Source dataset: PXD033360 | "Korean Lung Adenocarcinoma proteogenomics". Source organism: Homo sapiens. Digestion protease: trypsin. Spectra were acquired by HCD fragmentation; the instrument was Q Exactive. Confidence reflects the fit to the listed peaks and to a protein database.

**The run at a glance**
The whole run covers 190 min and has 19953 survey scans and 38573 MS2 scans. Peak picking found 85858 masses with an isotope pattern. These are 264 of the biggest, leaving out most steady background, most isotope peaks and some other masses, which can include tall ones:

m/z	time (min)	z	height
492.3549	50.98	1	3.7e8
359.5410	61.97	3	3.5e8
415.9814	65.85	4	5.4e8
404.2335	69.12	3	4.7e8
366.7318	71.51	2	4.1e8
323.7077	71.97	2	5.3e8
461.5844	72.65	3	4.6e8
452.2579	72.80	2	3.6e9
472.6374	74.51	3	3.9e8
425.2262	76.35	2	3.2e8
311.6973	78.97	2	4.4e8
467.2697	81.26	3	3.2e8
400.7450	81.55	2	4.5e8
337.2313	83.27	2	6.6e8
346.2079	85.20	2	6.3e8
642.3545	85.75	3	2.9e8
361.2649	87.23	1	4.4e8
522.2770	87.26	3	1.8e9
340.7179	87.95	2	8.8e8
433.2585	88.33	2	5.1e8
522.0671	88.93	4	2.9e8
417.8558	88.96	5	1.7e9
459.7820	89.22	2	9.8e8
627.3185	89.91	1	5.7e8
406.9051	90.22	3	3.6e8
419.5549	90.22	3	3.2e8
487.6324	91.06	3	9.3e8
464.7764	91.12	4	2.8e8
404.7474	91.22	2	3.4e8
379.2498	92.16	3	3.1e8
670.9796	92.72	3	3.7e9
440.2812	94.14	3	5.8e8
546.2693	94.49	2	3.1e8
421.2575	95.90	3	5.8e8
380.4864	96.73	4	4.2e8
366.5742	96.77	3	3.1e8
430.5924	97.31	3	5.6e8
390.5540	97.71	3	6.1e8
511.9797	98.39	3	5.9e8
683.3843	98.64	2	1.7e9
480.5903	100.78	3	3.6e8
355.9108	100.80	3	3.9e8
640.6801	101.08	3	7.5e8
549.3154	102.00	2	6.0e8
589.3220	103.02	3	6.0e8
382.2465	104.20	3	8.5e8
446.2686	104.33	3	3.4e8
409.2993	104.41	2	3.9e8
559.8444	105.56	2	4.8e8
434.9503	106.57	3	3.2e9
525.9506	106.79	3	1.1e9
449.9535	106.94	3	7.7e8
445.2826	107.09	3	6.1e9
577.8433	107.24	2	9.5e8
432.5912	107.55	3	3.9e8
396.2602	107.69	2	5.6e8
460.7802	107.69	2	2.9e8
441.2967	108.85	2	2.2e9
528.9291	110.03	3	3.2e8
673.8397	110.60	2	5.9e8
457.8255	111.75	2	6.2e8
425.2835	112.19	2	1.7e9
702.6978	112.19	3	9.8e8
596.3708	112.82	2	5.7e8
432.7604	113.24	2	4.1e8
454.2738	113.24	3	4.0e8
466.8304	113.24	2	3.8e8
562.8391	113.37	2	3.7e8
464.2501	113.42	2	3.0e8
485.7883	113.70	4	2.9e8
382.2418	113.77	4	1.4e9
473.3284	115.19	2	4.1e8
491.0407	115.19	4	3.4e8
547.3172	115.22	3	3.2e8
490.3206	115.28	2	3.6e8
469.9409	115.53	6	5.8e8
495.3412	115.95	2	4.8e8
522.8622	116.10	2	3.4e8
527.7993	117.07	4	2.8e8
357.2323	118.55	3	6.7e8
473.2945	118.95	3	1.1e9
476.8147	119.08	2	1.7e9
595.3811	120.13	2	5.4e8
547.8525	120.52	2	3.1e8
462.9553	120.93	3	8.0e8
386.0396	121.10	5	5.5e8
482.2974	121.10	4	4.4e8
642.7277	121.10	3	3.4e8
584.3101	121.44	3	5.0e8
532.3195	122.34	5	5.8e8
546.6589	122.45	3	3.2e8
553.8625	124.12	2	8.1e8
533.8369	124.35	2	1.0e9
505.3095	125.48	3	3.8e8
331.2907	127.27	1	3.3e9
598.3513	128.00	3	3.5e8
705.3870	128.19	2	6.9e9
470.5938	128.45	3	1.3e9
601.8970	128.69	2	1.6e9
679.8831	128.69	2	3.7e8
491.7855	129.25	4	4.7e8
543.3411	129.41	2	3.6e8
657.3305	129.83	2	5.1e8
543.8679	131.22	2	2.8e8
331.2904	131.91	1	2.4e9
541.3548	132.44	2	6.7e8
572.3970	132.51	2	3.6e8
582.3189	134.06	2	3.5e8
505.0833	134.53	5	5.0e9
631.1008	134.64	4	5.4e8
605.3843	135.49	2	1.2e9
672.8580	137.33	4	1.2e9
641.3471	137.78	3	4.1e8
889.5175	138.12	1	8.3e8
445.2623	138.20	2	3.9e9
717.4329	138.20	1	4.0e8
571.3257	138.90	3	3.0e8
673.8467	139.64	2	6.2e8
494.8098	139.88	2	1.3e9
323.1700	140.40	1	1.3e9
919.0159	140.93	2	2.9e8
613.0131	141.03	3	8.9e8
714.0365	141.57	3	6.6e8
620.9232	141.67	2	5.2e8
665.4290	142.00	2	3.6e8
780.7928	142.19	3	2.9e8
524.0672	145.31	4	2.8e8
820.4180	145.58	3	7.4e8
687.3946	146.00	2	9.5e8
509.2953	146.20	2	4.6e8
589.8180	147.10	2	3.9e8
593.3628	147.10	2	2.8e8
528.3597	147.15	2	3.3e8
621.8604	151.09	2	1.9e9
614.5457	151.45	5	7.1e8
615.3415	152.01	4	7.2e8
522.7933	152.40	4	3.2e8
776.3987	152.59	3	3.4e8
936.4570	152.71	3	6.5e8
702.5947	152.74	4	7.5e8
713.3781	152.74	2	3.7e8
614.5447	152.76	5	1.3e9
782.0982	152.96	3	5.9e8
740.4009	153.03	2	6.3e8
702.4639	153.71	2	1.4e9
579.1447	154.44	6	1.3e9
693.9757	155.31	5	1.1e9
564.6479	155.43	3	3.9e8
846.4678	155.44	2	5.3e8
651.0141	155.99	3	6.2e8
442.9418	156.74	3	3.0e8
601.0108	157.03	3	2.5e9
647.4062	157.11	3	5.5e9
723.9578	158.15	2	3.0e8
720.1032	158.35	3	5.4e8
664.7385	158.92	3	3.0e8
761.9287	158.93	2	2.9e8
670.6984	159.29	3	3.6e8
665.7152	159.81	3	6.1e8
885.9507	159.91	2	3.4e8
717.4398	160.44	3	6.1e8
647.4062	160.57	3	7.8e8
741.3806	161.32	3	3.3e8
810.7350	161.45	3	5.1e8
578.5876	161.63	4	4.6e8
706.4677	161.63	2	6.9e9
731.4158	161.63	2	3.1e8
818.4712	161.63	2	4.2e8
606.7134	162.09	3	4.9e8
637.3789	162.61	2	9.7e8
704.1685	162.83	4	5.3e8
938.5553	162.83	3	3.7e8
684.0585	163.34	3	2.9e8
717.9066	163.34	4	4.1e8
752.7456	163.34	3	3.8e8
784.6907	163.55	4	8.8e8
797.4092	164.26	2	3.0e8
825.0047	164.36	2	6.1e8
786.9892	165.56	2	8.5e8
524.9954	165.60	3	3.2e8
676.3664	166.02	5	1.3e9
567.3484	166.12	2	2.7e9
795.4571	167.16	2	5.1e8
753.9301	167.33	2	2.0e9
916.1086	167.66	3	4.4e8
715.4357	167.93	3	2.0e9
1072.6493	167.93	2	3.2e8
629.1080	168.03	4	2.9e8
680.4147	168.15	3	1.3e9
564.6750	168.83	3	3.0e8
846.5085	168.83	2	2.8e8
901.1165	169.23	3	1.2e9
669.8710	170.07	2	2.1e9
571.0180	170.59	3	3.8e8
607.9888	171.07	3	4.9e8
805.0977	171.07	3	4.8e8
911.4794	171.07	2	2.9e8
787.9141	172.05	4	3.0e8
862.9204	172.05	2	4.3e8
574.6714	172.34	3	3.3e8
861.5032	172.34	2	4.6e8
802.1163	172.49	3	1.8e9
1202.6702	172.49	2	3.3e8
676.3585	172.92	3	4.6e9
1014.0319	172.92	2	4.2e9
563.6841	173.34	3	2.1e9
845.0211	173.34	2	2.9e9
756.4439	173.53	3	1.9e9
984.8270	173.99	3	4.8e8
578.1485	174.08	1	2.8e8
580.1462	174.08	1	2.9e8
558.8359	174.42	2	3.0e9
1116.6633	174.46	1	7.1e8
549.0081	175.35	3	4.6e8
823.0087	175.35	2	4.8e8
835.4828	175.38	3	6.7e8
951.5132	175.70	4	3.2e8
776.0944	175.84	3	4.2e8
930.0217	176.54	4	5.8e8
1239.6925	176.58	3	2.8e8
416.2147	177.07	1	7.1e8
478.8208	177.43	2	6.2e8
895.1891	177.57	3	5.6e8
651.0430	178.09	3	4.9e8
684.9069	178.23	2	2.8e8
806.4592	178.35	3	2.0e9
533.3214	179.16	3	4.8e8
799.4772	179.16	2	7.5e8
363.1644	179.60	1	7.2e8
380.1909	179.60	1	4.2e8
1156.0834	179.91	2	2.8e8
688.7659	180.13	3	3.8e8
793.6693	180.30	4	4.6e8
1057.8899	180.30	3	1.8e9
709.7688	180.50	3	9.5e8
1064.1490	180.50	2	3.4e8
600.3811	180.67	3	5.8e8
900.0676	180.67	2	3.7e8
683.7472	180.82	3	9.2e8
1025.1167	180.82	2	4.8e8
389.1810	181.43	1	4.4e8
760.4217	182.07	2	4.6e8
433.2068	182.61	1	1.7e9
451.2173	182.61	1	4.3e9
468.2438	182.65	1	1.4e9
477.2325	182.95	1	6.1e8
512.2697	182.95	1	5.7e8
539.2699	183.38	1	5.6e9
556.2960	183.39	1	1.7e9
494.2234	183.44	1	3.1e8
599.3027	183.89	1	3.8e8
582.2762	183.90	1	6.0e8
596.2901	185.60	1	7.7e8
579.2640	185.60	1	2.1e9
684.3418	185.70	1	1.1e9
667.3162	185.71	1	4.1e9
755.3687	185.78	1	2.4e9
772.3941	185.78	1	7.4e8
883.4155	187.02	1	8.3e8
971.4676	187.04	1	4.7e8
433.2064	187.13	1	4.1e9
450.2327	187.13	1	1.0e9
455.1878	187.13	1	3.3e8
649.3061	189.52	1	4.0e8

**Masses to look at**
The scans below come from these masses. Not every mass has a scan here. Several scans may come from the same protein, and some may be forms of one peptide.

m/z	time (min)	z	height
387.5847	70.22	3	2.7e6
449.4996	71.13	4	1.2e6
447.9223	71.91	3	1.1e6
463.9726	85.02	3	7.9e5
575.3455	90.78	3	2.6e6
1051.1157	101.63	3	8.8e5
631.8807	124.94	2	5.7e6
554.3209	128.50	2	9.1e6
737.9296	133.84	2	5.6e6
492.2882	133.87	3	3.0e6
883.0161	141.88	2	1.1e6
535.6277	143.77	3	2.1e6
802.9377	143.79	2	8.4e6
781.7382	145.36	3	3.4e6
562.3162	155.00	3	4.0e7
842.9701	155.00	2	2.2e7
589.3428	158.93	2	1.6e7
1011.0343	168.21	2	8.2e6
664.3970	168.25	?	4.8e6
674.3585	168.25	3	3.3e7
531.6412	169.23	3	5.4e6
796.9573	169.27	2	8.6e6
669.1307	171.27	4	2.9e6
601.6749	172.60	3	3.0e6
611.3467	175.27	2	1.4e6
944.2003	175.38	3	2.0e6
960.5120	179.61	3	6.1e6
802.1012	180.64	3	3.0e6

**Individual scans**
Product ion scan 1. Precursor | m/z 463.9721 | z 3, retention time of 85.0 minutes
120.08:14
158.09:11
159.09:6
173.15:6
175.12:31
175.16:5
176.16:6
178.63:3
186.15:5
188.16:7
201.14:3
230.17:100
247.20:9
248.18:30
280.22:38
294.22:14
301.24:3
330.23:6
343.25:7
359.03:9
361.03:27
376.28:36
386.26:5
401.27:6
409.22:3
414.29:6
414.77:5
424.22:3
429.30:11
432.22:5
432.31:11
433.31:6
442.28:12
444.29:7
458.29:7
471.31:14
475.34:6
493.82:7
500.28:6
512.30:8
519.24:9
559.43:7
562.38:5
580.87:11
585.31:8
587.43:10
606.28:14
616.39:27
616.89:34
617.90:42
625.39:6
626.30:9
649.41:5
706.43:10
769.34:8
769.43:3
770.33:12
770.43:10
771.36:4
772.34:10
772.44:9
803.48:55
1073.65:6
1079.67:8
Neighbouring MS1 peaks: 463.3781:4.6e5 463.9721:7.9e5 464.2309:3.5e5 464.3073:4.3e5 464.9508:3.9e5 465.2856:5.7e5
Sequence: (+229.16)-K(+229.16)PGSSVK(+229.16) (99%)
Peaks accounted for: tag ion at 230.17, b1++ at 294.22, y1 at 376.28, b4++ at 414.77, b5++ at 458.29, y2 at 475.34, a1 at 559.43, y3 at 562.38, b1 at 587.43, y4 at 649.41, y5 at 706.43, y6 at 803.48

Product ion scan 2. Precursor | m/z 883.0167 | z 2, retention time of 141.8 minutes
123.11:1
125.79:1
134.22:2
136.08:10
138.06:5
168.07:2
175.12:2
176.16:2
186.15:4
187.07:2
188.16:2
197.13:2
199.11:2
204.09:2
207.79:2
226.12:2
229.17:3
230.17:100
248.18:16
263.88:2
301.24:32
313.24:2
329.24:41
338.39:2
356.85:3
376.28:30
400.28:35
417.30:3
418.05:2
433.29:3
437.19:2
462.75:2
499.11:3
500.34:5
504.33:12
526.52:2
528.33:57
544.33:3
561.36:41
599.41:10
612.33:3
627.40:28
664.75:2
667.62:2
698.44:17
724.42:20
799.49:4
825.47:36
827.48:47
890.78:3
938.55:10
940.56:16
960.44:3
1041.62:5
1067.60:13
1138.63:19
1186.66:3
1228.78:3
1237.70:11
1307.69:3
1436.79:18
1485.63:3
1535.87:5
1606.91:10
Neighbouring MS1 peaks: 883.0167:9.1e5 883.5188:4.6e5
Sequence: (+229.16)-VAQVAEITYGQK(+229.16) (99%)
Peaks accounted for: imm(Y) at 136.08, tag ion at 230.17, a1 at 301.24, b1 at 329.24, y1 at 376.28, b2 at 400.28, a3 at 500.34, y2 at 504.33, b3 at 528.33, y3-NH3 at 544.33, y3 at 561.36, a4 at 599.41, b4 at 627.40, b5 at 698.44, y4 at 724.42, a6 at 799.49, y5 at 825.47, b6 at 827.48, y6 at 938.55, b7 at 940.56, b8 at 1041.62, y7 at 1067.60, y8 at 1138.63, b9-H2O at 1186.66, y9 at 1237.70, y11 at 1436.79

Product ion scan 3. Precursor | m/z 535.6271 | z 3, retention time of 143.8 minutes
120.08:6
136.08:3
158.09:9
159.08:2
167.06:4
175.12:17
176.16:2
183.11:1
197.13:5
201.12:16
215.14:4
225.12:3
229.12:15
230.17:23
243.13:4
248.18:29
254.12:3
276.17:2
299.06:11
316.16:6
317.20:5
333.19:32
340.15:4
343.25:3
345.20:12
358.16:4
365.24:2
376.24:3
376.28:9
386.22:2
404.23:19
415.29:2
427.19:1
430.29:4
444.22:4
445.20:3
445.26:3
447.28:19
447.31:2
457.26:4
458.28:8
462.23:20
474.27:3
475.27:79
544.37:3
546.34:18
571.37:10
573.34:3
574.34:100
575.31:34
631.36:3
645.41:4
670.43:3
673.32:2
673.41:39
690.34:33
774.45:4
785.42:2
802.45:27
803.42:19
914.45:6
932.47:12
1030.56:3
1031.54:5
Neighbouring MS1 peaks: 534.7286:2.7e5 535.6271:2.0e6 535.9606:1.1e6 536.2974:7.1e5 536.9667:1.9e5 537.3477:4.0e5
Sequence: (+229.16)-SSAVVELDLEGTR (99%)
Peaks accounted for: y1-NH3 at 158.09, internal-SA at 159.08, y1 at 175.12, internal-VE-CO at 201.12, internal-EL-CO at 215.14, internal-EL-H2O at 225.12, internal-VE at 229.12, tag ion at 230.17, internal-EL at 243.13, y2 at 276.17, y3-NH3 at 316.16, b1 at 317.20, y3 at 333.19, internal-ELD-H2O at 340.15, internal-ELD at 358.16, a2 at 376.24, b2-H2O at 386.22, b2 at 404.23, y4-H2O at 444.22, y4-NH3 at 445.20, a3 at 447.28, b3-H2O at 457.26, y4 at 462.23, b3 at 475.27, a4 at 546.34, b4 at 574.34, y5 at 575.31, a5 at 645.41, y6-NH3 at 673.32, b5 at 673.41, y6 at 690.34, a6 at 774.45, y7-H2O at 785.42, b6 at 802.45, y7 at 803.42, y8-H2O at 914.45, y8 at 932.47, b8 at 1030.56, y9 at 1031.54

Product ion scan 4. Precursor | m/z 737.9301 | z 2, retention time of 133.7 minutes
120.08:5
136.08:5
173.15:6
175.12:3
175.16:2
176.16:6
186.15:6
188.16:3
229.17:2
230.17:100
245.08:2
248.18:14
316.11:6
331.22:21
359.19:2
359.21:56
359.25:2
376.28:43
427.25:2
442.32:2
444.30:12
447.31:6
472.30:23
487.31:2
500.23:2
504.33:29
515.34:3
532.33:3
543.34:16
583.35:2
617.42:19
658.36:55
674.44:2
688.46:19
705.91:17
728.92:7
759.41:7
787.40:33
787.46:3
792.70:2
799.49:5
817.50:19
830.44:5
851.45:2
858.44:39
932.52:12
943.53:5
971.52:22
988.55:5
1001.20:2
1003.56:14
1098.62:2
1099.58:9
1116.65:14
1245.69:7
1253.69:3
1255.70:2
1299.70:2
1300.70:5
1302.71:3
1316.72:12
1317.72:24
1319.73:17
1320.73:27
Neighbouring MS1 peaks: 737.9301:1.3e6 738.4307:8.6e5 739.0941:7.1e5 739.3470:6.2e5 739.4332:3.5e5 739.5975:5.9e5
Sequence: (+229.16)-ELADEALQK(+229.16) (99%)
Peaks accounted for: tag ion at 230.17, internal-DE at 245.08, internal-ADE at 316.11, a1 at 331.22, b1 at 359.21, y1-NH3 at 359.25, y1 at 376.28, a2 at 444.30, b2 at 472.30, y2-NH3 at 487.31, y2 at 504.33, a3 at 515.34, b3 at 543.34, y3 at 617.42, b4 at 658.36, y4 at 688.46, prec-H2O++ at 728.92, a5 at 759.41, b5 at 787.40, y5-H2O at 799.49, y5 at 817.50, a6 at 830.44, b6 at 858.44, y6 at 932.52, a7 at 943.53, b7 at 971.52, y7 at 1003.56, b8 at 1099.58, y8 at 1116.65

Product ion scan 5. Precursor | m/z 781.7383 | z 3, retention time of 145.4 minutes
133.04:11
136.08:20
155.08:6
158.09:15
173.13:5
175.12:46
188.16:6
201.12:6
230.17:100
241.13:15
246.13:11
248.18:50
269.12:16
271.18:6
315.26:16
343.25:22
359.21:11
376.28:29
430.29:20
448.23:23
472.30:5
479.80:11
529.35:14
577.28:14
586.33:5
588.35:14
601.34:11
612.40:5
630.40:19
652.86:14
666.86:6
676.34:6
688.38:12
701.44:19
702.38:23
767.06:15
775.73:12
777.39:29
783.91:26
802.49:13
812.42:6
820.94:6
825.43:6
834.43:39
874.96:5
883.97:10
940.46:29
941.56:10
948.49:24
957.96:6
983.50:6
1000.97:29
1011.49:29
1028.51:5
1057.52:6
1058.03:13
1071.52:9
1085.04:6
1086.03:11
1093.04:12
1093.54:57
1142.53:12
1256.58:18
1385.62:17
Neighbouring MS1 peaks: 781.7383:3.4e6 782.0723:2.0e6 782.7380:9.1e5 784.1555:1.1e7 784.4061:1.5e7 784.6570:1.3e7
Sequence: (+229.16)-LSVTATRENMAYTVEC(+57.02)LR (99%)
Peaks accounted for: imm(C(cam)) at 133.04, imm(Y) at 136.08, y1-NH3 at 158.09, internal-VT-CO at 173.13, y1 at 175.12, internal-VT at 201.12, tag ion at 230.17, y2-NH3 at 271.18, a1 at 315.26, b1 at 343.25, b2 at 430.29, y3 at 448.23, b7++ at 479.80, b3 at 529.35, y4 at 577.28, b9++ at 601.34, b4-H2O at 612.40, b4 at 630.40, b10++ at 666.86, y5 at 676.34, b5 at 701.44, b11++ at 702.38, prec-H2O+++ at 775.73, y6 at 777.39, b12++ at 783.91, b6 at 802.49, b13-H2O++ at 825.43, b13++ at 834.43, b14-H2O++ at 874.96, b14++ at 883.97, y7 at 940.46, b7-NH3 at 941.56, b15++ at 948.49, y17++ at 1000.97, y8 at 1011.49, b16++ at 1028.51, b17++ at 1085.04, y9 at 1142.53, y10 at 1256.58, y11 at 1385.62

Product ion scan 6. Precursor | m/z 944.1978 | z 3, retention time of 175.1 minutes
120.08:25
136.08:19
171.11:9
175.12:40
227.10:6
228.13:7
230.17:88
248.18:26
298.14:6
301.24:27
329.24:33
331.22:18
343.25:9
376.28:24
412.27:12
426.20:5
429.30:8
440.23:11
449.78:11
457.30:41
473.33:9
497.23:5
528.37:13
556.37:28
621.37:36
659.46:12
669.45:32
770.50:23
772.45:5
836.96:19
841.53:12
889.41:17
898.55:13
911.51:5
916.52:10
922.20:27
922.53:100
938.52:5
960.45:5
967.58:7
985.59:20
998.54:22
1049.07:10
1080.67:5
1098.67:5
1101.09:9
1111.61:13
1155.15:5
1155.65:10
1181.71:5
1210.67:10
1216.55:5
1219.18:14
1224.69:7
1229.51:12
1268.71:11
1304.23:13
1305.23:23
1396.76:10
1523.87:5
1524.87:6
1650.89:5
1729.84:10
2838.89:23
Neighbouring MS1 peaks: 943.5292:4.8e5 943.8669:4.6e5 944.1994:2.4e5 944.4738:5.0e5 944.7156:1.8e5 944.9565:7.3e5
Sequence: (+229.16)-VQVLTAGSLM(+15.99)GLGDIISQQLVERR as its M+2 isotope (99%)
Peaks accounted for: y1 at 175.12, internal-GLG at 228.13, tag ion at 230.17, a1 at 301.24, b1 at 329.24, y2 at 331.22, a2 at 429.30, b2 at 457.30, a3 at 528.37, b3 at 556.37, y10++ at 621.37, b4 at 669.45, b5 at 770.50, b6 at 841.53, b7 at 898.55, y7-NH3 at 911.51, prec-CH4SO+++ at 922.20, prec-CH4SO+++ 13C at 922.53, b8-H2O at 967.58, b8 at 985.59, y8-NH3 at 998.54, b9-H2O at 1080.67, b9 at 1098.67, y9-NH3 at 1111.61, b10-CH4SO at 1181.71, y12-NH3 at 1396.76, b14-CH4SO at 1523.87, b14-CH4SO 13C at 1524.87

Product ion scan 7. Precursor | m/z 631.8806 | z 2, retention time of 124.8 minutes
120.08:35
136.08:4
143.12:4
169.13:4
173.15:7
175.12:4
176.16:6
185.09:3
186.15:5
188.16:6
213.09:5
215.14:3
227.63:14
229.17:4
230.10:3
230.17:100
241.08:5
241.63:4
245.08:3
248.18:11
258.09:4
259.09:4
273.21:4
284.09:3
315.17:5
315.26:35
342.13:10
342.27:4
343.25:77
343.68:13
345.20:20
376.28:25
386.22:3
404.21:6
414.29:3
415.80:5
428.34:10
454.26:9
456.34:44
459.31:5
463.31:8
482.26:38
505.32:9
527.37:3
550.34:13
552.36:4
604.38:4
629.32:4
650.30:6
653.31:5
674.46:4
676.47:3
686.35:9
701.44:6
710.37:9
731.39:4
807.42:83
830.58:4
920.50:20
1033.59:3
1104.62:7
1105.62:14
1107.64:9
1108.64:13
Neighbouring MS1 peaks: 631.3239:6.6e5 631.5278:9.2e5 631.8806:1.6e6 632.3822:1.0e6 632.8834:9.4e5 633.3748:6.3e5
Sequence: (+229.16)-LLPC(+57.02)SSK(+229.16) (99%)
Peaks accounted for: internal-PC(+57.02)-CO at 230.10, tag ion at 230.17, internal-PC(+57.02) at 258.09, a1 at 315.26, b1 at 343.25, y1 at 376.28, y5++ at 404.21, a2 at 428.34, b2 at 456.34, y2 at 463.31, y3 at 550.34, y4 at 710.37, y5 at 807.42, y6 at 920.50

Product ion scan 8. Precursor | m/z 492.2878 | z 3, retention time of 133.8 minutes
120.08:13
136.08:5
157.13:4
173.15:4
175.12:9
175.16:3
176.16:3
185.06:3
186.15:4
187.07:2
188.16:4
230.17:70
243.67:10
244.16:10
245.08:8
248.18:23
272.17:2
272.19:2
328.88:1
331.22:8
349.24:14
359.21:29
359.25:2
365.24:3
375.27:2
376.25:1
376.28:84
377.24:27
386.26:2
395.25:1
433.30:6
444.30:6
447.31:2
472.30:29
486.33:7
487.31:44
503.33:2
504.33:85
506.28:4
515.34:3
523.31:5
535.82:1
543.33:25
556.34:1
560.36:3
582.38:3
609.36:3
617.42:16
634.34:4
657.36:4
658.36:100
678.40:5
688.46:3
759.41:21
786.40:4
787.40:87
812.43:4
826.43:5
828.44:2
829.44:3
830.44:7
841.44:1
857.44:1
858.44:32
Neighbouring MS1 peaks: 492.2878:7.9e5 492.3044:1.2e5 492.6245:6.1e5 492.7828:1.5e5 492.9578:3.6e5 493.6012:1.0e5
The same neutral mass as scan 4, at another charge and at about the same time. Recurring here: that scan's b3, b4, b5, b6, y1, y2, y3 and y4.
Sequence: (+229.16)-ELADEALQK(+229.16) (99%)
Peaks accounted for: internal-AD at 187.07, tag ion at 230.17, y2-NH3++ at 244.16, internal-DE at 245.08, a1 at 331.22, b1 at 359.21, y1-NH3 at 359.25, y1 at 376.28, a2 at 444.30, b2 at 472.30, y2-H2O at 486.33, y2-NH3 at 487.31, y2 at 504.33, a3 at 515.34, b3 at 543.33, y3 at 617.42, b4 at 658.36, y4 at 688.46, a5 at 759.41, b5 at 787.40, a6 at 830.44, b6 at 858.44

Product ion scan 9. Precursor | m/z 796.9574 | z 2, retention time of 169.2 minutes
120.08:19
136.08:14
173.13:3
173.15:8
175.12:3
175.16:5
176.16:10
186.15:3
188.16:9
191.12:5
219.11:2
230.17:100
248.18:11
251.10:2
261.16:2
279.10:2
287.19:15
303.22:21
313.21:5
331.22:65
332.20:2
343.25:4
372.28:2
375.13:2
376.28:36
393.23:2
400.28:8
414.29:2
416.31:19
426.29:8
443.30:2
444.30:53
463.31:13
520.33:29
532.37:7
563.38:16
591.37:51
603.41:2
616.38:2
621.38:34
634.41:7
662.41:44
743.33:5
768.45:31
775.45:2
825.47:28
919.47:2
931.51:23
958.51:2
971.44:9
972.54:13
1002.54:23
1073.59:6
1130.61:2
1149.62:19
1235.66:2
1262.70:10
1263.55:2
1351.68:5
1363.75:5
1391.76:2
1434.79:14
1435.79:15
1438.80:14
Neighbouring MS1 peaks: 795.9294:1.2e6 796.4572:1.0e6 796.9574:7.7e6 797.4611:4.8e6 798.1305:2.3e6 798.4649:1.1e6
Sequence: (+229.16)-TIFAYFTGSK(+229.16) (99%)
Peaks accounted for: imm(F) at 120.08, imm(Y) at 136.08, internal-FA-CO at 191.12, internal-FA at 219.11, tag ion at 230.17, internal-IF at 261.16, a1 at 303.22, b1 at 331.22, internal-IFA at 332.20, y1 at 376.28, a2 at 416.31, b2-H2O at 426.29, b2 at 444.30, y2 at 463.31, y3 at 520.33, a3 at 563.38, b3 at 591.37, y4 at 621.38, a4 at 634.41, b4 at 662.41, y5 at 768.45, b5 at 825.47, y6 at 931.51, b6 at 972.54, y7 at 1002.54, b7 at 1073.59, b8 at 1130.61, y8 at 1149.62, y9 at 1262.70

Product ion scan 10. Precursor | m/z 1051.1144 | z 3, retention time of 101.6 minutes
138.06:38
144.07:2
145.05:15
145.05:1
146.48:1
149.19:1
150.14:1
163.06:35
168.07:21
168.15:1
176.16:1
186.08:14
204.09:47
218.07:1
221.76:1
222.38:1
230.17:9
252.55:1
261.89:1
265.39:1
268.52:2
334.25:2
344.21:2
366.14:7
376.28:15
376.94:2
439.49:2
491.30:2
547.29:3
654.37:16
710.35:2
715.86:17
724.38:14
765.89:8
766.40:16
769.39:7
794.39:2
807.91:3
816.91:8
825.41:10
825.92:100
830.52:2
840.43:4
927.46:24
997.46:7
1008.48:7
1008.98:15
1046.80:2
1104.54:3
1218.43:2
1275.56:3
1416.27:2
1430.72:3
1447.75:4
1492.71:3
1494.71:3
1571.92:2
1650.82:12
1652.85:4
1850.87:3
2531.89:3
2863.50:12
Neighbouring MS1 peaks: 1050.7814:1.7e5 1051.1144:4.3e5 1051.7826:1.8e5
Sequence: (+229.16)-N(+1702.58)YTADYDK(+229.16) as its M+1 isotope (90%)
Peaks accounted for: ox HexNAc fragment at 138.06, ox HexNAc fragment at 144.07, ox HexNAc-2H2O at 168.07, ox HexNAc-H2O at 186.08, ox HexNAc at 204.09, tag ion at 230.17, b1 at 344.21, ox HexHexNAc at 366.14, y1 at 376.28, y2 at 491.30, y3 at 654.37, Y0++ at 724.38, y4 at 769.39, b5 at 794.39, Y1++ at 825.92, y5 at 840.43, Y2++ at 927.46, Y3++ at 1008.48, Y3++ 13C at 1008.98, y7 at 1104.54, Y0 at 1447.75, Y1 at 1650.82

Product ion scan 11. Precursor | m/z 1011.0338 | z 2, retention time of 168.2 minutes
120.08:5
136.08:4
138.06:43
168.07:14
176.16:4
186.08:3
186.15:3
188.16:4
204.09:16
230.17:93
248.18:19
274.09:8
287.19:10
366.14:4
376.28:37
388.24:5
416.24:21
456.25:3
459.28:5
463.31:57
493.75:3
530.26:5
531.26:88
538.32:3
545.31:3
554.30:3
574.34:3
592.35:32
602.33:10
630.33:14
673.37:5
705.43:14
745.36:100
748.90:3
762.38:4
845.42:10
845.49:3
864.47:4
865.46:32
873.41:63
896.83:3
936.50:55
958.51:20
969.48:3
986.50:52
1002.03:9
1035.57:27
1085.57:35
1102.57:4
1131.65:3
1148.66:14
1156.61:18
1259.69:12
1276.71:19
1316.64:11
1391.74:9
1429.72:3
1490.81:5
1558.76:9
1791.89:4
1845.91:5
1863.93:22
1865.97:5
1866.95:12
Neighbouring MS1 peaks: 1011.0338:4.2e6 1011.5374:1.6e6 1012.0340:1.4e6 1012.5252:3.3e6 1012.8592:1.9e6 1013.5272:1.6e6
Sequence: (+229.16)-GEDVDQLVAC(+57.02)IESK(+229.16) (99%)
Peaks accounted for: tag ion at 230.17, b1 at 287.19, y1 at 376.28, a2 at 388.24, b2 at 416.24, internal-VDQL at 456.25, y2 at 463.31, b3 at 531.26, y3-H2O at 574.34, y3 at 592.35, a4 at 602.33, b4 at 630.33, y4 at 705.43, b5 at 745.36, a6 at 845.42, y5 at 865.46, b6 at 873.41, y6 at 936.50, a7 at 958.51, b7 at 986.50, prec-H2O++ at 1002.03, y7 at 1035.57, b8 at 1085.57, y8 at 1148.66, b9 at 1156.61, y9-NH3 at 1259.69, y9 at 1276.71, b10 at 1316.64, y10 at 1391.74, b11 at 1429.72, y11 at 1490.81, b12 at 1558.76

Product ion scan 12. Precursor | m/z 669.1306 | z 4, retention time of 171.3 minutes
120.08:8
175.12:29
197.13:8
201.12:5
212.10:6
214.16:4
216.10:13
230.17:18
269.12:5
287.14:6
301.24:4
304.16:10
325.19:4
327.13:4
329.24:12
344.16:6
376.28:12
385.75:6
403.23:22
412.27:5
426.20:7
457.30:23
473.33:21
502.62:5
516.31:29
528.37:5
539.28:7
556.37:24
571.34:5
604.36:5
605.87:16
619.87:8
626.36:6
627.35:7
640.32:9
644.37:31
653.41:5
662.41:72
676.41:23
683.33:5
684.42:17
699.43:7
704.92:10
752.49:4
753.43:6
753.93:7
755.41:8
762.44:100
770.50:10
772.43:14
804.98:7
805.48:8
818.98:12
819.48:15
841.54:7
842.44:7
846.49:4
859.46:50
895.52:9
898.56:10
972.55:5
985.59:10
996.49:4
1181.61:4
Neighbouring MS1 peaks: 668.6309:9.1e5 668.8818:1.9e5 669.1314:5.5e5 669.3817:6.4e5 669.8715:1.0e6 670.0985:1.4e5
Sequence: (+229.16)-VQVLTAGSLM(+15.99)GLGDIISQQLVER as its M+1 isotope (99%)
Peaks accounted for: y1 at 175.12, internal-AGS at 216.10, tag ion at 230.17, y2-NH3 at 287.14, a1 at 301.24, y2 at 304.16, b1 at 329.24, internal-SQQ at 344.16, y3 at 403.23, b2 at 457.30, y4 at 516.31, a3 at 528.37, b3 at 556.37, y5-H2O at 626.36, y5-NH3 at 627.35, y5 at 644.37, b5-H2O at 752.49, y6-NH3 at 755.41, b5 at 770.50, y6 at 772.43, b6 at 841.54, y7-NH3 at 842.44, y7 at 859.46, b7 at 898.56, y8 at 972.55, b8 at 985.59

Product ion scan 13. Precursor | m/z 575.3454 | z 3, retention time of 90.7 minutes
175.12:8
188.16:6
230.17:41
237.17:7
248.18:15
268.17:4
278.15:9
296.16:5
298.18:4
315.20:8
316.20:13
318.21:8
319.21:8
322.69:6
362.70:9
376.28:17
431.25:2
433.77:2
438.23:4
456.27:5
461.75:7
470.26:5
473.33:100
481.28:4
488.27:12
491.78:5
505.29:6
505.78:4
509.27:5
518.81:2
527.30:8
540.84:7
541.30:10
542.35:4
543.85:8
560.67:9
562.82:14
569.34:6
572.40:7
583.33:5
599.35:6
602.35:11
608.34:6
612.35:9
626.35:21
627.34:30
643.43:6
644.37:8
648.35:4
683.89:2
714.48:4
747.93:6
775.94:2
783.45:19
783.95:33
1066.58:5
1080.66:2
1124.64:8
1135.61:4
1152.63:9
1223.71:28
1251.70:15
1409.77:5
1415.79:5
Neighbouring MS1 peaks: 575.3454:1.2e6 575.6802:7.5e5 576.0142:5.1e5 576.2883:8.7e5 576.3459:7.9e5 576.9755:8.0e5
Sequence: (+229.16)-SNGRPPTAAAVPK(+229.16) (99%)
Peaks accounted for: tag ion at 230.17, y2++ at 237.17, internal-AVP at 268.17, internal-PPT-H2O at 278.15, internal-PPT at 296.16, b4++ at 322.69, b5-NH3++ at 362.70, y1 at 376.28, b2 at 431.25, internal-PPTAA at 438.23, b7-NH3++ at 461.75, b7++ at 470.26, y2 at 473.33, b3 at 488.27, b8++ at 505.78, internal-PPTAAA at 509.27, y9++ at 540.84, b9++ at 541.30, prec-H2O+++ at 569.34, y3 at 572.40, b11++ at 626.35, b4-NH3 at 627.34, y4 at 643.43, b4 at 644.37, y5 at 714.48, y9 at 1080.66, a10 at 1124.64, b10-NH3 at 1135.61, b10 at 1152.63, a11 at 1223.71, b11 at 1251.70

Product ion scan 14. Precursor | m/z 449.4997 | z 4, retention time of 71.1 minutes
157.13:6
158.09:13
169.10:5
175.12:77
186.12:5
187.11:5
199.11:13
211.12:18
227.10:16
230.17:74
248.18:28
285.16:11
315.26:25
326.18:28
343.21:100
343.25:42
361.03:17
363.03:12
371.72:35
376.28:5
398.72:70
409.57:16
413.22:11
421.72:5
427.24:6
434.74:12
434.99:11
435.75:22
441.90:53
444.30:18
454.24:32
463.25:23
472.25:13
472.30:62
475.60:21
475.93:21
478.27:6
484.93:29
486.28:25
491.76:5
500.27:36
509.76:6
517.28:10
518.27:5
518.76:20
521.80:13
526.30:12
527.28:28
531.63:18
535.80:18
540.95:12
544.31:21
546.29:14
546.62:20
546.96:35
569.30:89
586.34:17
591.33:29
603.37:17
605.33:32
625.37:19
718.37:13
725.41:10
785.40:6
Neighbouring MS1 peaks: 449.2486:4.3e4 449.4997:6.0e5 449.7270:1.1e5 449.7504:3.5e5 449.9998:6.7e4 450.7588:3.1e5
Sequence: (+229.16)-LENRQEARPEPAR (99%)
Peaks accounted for: y1-NH3 at 158.09, internal-PA at 169.10, y1 at 175.12, internal-PE-CO at 199.11, internal-PE at 227.10, tag ion at 230.17, y5++ at 285.16, a1 at 315.26, y3-NH3 at 326.18, y3 at 343.21, b1 at 343.25, b4++ at 371.72, y7++ at 398.72, b8+++ at 409.57, b5-NH3++ at 427.24, b5++ at 435.75, y11+++ at 441.90, a2 at 444.30, y4-H2O at 454.24, y8++ at 463.25, y4 at 472.25, b2 at 472.30, b10+++ at 484.93, b6-NH3++ at 491.76, b6++ at 500.27, b11+++ at 517.28, y9-H2O++ at 518.27, y9-NH3++ at 518.76, y9++ at 527.28, b7++ at 535.80, y5 at 569.30, b3 at 586.34, y10++ at 605.33, y6 at 725.41

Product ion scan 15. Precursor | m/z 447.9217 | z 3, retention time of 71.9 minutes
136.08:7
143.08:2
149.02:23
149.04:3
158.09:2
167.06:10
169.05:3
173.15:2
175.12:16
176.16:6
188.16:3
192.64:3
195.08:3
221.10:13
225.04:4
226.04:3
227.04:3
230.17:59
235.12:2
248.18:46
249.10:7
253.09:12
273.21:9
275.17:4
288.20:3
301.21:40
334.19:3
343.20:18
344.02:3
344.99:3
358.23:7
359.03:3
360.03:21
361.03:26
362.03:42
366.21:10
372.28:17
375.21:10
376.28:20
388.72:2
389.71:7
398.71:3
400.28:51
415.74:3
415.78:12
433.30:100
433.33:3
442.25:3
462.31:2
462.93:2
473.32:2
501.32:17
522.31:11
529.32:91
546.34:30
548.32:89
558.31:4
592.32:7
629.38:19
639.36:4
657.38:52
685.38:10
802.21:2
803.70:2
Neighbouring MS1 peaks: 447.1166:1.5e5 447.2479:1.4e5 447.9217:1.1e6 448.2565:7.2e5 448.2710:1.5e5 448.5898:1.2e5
Sequence: (+229.16)-AVEQHN(+0.98)GK(+229.16) (99%)
Peaks accounted for: tag ion at 230.17, internal-HN(+0.98) at 253.09, a1 at 273.21, b1 at 301.21, y4++ at 343.20, a2 at 372.28, y1 at 376.28, b5-H2O++ at 388.72, y5-NH3++ at 398.71, b2 at 400.28, y2 at 433.30, prec-NH3+++ at 442.25, a3 at 501.32, b3 at 529.32, y3 at 548.32, a4 at 629.38, b4-H2O at 639.36, b4 at 657.38, y4 at 685.38

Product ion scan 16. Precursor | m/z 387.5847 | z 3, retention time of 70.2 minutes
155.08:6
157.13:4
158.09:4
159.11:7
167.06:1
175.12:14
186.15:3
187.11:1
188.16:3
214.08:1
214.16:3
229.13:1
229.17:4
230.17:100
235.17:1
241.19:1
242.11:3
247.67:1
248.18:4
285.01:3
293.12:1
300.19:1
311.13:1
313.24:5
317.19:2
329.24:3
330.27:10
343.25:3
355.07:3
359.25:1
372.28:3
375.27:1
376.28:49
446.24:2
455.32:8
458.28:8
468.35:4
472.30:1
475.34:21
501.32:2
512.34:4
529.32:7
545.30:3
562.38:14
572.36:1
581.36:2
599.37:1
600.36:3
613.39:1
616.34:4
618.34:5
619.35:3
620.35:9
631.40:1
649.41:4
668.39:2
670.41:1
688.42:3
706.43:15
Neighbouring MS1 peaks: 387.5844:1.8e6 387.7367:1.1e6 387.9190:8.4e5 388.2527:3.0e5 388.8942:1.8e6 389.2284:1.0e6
Relative to scan 1, this peptide measures about 229.16 Da lighter. Shared peaks include that scan's y1, y2, y3, y4 and y5. Shifted by that mass, divided by the ion's charge: scan 1's b4++ to 300.19.
Sequence: K(+229.16)PGSSVK(+229.16) (85%)
Peaks accounted for: tag ion at 230.17, internal-PGS at 242.11, b3-H2O++ at 247.67, b4++ at 300.19, a1 at 330.27, y1-NH3 at 359.25, y1 at 376.28, b2 at 455.32, y2 at 475.34, b3 at 512.34, y3 at 562.38, b4-H2O at 581.36, b4 at 599.37, y4-H2O at 631.40, y4 at 649.41, b5-H2O at 668.39, y5-H2O at 688.42, y5 at 706.43

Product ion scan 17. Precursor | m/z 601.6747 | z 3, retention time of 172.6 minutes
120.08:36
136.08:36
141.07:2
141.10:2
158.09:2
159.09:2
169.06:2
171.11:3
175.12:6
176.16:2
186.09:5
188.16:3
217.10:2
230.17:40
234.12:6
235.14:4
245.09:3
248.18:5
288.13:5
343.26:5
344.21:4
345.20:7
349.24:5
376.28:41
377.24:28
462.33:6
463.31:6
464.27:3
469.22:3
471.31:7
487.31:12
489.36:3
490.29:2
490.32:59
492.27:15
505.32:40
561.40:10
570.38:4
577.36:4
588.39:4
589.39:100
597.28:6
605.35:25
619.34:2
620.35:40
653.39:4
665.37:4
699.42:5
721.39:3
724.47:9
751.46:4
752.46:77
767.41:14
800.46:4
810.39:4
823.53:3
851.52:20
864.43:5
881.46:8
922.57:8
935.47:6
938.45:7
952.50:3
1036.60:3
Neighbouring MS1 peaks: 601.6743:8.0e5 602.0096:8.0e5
Sequence: (+229.16)-FLVYVANFDEK(+229.16) (99%)
Peaks accounted for: imm(F) at 120.08, imm(Y) at 136.08, internal-AN-CO at 158.09, internal-VA at 171.11, internal-AN at 186.09, tag ion at 230.17, a1 at 349.24, y1 at 376.28, b1 at 377.24, a2 at 462.33, y2-H2O at 487.31, b2 at 490.32, y2 at 505.32, a3 at 561.40, b3 at 589.39, y3 at 620.35, b4 at 752.46, y4 at 767.41, a5 at 823.53, b5 at 851.52, y5-NH3 at 864.43, y5 at 881.46, b6 at 922.57, y6-NH3 at 935.47, y6 at 952.50, b7 at 1036.60

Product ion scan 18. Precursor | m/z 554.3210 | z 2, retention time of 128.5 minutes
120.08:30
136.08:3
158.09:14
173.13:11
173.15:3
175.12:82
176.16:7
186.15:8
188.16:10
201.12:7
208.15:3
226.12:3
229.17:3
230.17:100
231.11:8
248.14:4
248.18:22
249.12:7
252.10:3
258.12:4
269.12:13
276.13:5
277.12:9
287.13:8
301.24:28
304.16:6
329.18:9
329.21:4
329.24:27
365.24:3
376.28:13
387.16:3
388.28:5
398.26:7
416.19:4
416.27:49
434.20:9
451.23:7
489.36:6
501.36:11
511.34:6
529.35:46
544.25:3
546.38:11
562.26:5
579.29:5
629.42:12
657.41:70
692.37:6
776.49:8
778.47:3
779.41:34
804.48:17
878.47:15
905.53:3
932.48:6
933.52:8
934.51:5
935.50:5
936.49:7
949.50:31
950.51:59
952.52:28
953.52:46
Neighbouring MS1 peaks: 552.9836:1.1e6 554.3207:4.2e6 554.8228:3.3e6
Sequence: (+229.16)-VSIQFER (99%)
Peaks accounted for: imm(F) at 120.08, y1-NH3 at 158.09, internal-SI-CO at 173.13, y1 at 175.12, internal-SI at 201.12, tag ion at 230.17, internal-QF-CO at 248.14, internal-FE-CO at 249.12, internal-QF at 276.13, internal-FE at 277.12, y2-NH3 at 287.13, a1 at 301.24, y2 at 304.16, internal-SIQ at 329.18, b1 at 329.24, a2 at 388.28, b2-H2O at 398.26, b2 at 416.27, y3-NH3 at 434.20, y3 at 451.23, a3 at 501.36, b3-H2O at 511.34, b3 at 529.35, y4-NH3 at 562.26, y4 at 579.29, a4 at 629.42, b4 at 657.41, y5 at 692.37, a5 at 776.49, y6 at 779.41, b5 at 804.48, a6 at 905.53, b6 at 933.52

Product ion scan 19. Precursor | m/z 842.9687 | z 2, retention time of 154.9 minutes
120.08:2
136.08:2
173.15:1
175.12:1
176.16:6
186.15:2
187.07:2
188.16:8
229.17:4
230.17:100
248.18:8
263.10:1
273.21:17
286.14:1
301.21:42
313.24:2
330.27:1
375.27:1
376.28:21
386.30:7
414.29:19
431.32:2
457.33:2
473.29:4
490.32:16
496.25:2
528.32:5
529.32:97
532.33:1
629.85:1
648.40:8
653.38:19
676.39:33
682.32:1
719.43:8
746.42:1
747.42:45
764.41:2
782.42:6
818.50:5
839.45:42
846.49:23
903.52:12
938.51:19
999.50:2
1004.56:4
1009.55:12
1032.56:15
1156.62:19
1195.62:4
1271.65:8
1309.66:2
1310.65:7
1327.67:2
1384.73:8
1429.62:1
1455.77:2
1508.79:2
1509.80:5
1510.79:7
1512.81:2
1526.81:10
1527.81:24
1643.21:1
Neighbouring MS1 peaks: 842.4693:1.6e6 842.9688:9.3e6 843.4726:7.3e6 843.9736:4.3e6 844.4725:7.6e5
Sequence: (+229.16)-ALDFAVGEYNK(+229.16) (99%)
Peaks accounted for: imm(F) at 120.08, imm(Y) at 136.08, internal-GE at 187.07, tag ion at 230.17, internal-DF at 263.10, a1 at 273.21, internal-VGE at 286.14, b1 at 301.21, y1 at 376.28, a2 at 386.30, b2 at 414.29, y2-NH3 at 473.29, y2 at 490.32, b3 at 529.32, a4 at 648.40, y3 at 653.38, b4 at 676.39, a5 at 719.43, b5 at 747.42, y4-H2O at 764.41, y4 at 782.42, a6 at 818.50, y5 at 839.45, b6 at 846.49, b7 at 903.52, y6 at 938.51, a8 at 1004.56, y7 at 1009.55, b8 at 1032.56, y8 at 1156.62, b9 at 1195.62, y9 at 1271.65, b10 at 1309.66, y10 at 1384.73

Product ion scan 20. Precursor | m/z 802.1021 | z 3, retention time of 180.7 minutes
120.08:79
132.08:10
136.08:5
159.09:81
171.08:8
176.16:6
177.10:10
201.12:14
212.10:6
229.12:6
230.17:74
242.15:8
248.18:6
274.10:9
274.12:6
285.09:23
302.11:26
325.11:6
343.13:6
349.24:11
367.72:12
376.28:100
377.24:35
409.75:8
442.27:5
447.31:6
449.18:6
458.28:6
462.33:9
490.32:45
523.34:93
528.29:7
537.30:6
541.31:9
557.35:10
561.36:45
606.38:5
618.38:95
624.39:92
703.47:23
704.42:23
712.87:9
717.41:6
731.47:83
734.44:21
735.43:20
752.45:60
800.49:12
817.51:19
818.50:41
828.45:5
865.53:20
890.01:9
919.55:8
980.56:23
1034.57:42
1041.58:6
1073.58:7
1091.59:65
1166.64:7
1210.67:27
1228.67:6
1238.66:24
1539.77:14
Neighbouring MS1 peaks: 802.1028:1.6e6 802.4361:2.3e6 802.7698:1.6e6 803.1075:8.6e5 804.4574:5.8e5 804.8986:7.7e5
Sequence: (+229.16)-FLAGLSTDGFWDIQTFK(+229.16) (99%)
Peaks accounted for: imm(F) at 120.08, imm(W) at 159.09, internal-LS at 201.12, internal-DI at 229.12, tag ion at 230.17, internal-IQ at 242.15, internal-TDG at 274.10, internal-WD-CO at 274.12, internal-WD at 302.11, a1 at 349.24, y4-H2O++ at 367.72, y1 at 376.28, b1 at 377.24, internal-FWD at 449.18, a2 at 462.33, b2 at 490.32, y2 at 523.34, b3 at 561.36, y3-H2O at 606.38, b4 at 618.38, y3 at 624.39, a5 at 703.47, b5 at 731.47, y4-H2O at 734.44, y4-NH3 at 735.43, y4 at 752.45, b6-H2O at 800.49, b6 at 818.50, y5 at 865.53, b7 at 919.55, y6 at 980.56, b8 at 1034.57, b9-H2O at 1073.58, b9 at 1091.59, y7 at 1166.64, a10 at 1210.67, b10 at 1238.66, b12 at 1539.77

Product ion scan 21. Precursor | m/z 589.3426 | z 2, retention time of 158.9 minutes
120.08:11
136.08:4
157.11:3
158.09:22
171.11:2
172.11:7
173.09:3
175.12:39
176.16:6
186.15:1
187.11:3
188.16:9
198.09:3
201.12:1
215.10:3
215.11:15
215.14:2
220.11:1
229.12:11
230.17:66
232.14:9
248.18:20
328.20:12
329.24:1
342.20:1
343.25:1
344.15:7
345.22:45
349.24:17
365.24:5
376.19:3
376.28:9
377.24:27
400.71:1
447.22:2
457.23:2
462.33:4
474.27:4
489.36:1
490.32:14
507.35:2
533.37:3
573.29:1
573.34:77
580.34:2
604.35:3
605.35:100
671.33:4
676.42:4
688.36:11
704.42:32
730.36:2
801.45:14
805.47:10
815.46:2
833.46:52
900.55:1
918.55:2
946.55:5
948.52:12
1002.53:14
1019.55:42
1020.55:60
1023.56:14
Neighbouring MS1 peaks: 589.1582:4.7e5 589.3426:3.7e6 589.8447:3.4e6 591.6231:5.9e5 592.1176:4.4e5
Sequence: (+229.16)-FLDVELGR (99%)
Peaks accounted for: imm(F) at 120.08, y1-H2O at 157.11, y1-NH3 at 158.09, internal-LG at 171.11, y1 at 175.12, internal-DV-CO at 187.11, internal-LD-CO at 201.12, internal-DV at 215.10, y2-NH3 at 215.11, internal-LD at 229.12, tag ion at 230.17, y2 at 232.14, y3-NH3 at 328.20, internal-VEL at 342.20, internal-DVE at 344.15, y3 at 345.22, a1 at 349.24, b1 at 377.24, internal-LDVE at 457.23, a2 at 462.33, y4 at 474.27, b2 at 490.32, y5 at 573.34, prec-H2O++ at 580.34, b3 at 605.35, y6-NH3 at 671.33, a4 at 676.42, y6 at 688.36, b4 at 704.42, y7 at 801.45, a5 at 805.47, b5-H2O at 815.46, b5 at 833.46, a6 at 918.55, b6 at 946.55

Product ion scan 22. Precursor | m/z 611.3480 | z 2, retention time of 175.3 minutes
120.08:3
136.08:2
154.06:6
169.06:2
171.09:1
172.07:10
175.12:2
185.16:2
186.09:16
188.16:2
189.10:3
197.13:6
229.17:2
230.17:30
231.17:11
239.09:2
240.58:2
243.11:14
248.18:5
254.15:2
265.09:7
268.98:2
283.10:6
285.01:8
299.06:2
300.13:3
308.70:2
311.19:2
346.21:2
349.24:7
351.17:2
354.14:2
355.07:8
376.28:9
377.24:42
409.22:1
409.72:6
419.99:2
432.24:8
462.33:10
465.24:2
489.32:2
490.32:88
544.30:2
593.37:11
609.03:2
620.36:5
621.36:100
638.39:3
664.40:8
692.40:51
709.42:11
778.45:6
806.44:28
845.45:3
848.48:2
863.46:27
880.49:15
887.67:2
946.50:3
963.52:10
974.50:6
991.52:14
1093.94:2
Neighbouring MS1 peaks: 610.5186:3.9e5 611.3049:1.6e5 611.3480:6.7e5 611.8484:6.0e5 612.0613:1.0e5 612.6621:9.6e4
Sequence: (+229.16)-FLMANGQLV (99%)
Peaks accounted for: imm(F) at 120.08, internal-NG at 172.07, internal-AN at 186.09, tag ion at 230.17, y2 at 231.17, internal-ANG at 243.11, internal-NGQ at 300.13, a1 at 349.24, b1 at 377.24, a2 at 462.33, b2 at 490.32, a3 at 593.37, b3 at 621.36, a4 at 664.40, b4 at 692.40, a5 at 778.45, b5 at 806.44, y8 at 845.45, b6 at 863.46, a7 at 963.52, b7-NH3 at 974.50, b7 at 991.52

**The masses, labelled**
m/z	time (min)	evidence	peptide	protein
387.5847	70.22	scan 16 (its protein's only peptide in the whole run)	K(+229.16)PGSSVK(+229.16)	IGHV1-69D (or a close relative) (rests on one peptide)
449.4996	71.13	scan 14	(+229.16)-LENRQEARPEPAR	ADAR
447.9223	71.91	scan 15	(+229.16)-AVEQHN(+0.98)GK(+229.16)	TXNDC17
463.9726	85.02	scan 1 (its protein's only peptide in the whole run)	(+229.16)-K(+229.16)PGSSVK(+229.16)	IGHV1-69D (or a close relative) (rests on one peptide)
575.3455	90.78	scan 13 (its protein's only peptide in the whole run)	(+229.16)-SNGRPPTAAAVPK(+229.16)	TMEM63B (rests on one peptide)
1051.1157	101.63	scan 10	(+229.16)-N(+1702.58)YTADYDK(+229.16) as its M+1 isotope	ERLIN2 (or a close relative)
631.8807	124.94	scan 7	(+229.16)-LLPC(+57.02)SSK(+229.16)	PIGT
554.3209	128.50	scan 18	(+229.16)-VSIQFER	PIGT
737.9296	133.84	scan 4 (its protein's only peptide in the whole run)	(+229.16)-ELADEALQK(+229.16)	ACSS2 (rests on one peptide)
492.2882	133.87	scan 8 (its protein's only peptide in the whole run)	(+229.16)-ELADEALQK(+229.16)	ACSS2 (rests on one peptide)
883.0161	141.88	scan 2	(+229.16)-VAQVAEITYGQK(+229.16)	ERLIN2
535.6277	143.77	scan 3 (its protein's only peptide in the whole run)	(+229.16)-SSAVVELDLEGTR	LARP7 (rests on one peptide)
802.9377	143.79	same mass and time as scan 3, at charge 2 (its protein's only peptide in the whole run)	(+229.16)-SSAVVELDLEGTR	LARP7 (rests on one peptide)
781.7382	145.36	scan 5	(+229.16)-LSVTATRENMAYTVEC(+57.02)LR	UQCRC2
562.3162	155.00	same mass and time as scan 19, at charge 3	(+229.16)-ALDFAVGEYNK(+229.16)	CST3
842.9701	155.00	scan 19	(+229.16)-ALDFAVGEYNK(+229.16)	CST3
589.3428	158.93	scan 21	(+229.16)-FLDVELGR	CST3
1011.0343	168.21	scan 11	(+229.16)-GEDVDQLVAC(+57.02)IESK(+229.16)	PDXDC1
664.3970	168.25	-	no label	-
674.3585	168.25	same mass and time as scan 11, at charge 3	(+229.16)-GEDVDQLVAC(+57.02)IESK(+229.16)	PDXDC1
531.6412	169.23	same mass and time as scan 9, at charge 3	(+229.16)-TIFAYFTGSK(+229.16)	TXNDC17
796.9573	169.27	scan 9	(+229.16)-TIFAYFTGSK(+229.16)	TXNDC17
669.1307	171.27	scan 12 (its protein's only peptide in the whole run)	(+229.16)-VQVLTAGSLM(+15.99)GLGDIISQQLVER as its M+1 isotope	MPV17 (rests on one peptide)
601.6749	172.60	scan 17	(+229.16)-FLVYVANFDEK(+229.16)	GDI2
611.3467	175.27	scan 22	(+229.16)-FLMANGQLV	GDI2 (or a close relative)
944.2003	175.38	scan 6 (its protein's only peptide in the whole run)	(+229.16)-VQVLTAGSLM(+15.99)GLGDIISQQLVERR as its M+2 isotope	MPV17 (rests on one peptide)
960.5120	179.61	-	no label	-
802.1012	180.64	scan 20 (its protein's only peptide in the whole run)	(+229.16)-FLAGLSTDGFWDIQTFK(+229.16)	LY75 (rests on one peptide)

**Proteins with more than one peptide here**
- Scans 2 and 10: 2 peptides of Erlin-2 (ERLIN2, O94905). These scans cover residues 106-113 and 221-232 of its 339 residues. 1 of the peptides could also come from a close relative.
- Scans 6 and 12: 2 peptides of Mitochondrial inner membrane protein Mpv17 (MPV17, P39210). These scans cover residues 18-41 of its 176 residues.
- Scans 7 and 18: 2 peptides of GPI-anchor transamidase component PIGT (PIGT, Q969N2). These scans cover residues 192-198 and 442-448 of its 578 residues.
- Scans 9 and 15: 2 peptides of Thioredoxin domain-containing protein 17 (TXNDC17, Q9BRA2). These scans cover residues 18-35 of its 123 residues.
- Scans 17 and 22: 2 peptides of Rab GDP dissociation inhibitor beta (GDI2, P50395). These scans cover residues 80-88 and 143-153 of its 445 residues. 1 of the peptides could also come from a close relative.
- Scans 19 and 21: 2 peptides of Cystatin-C (CST3, P01034). These scans cover residues 52-62 and 89-96 of its 146 residues.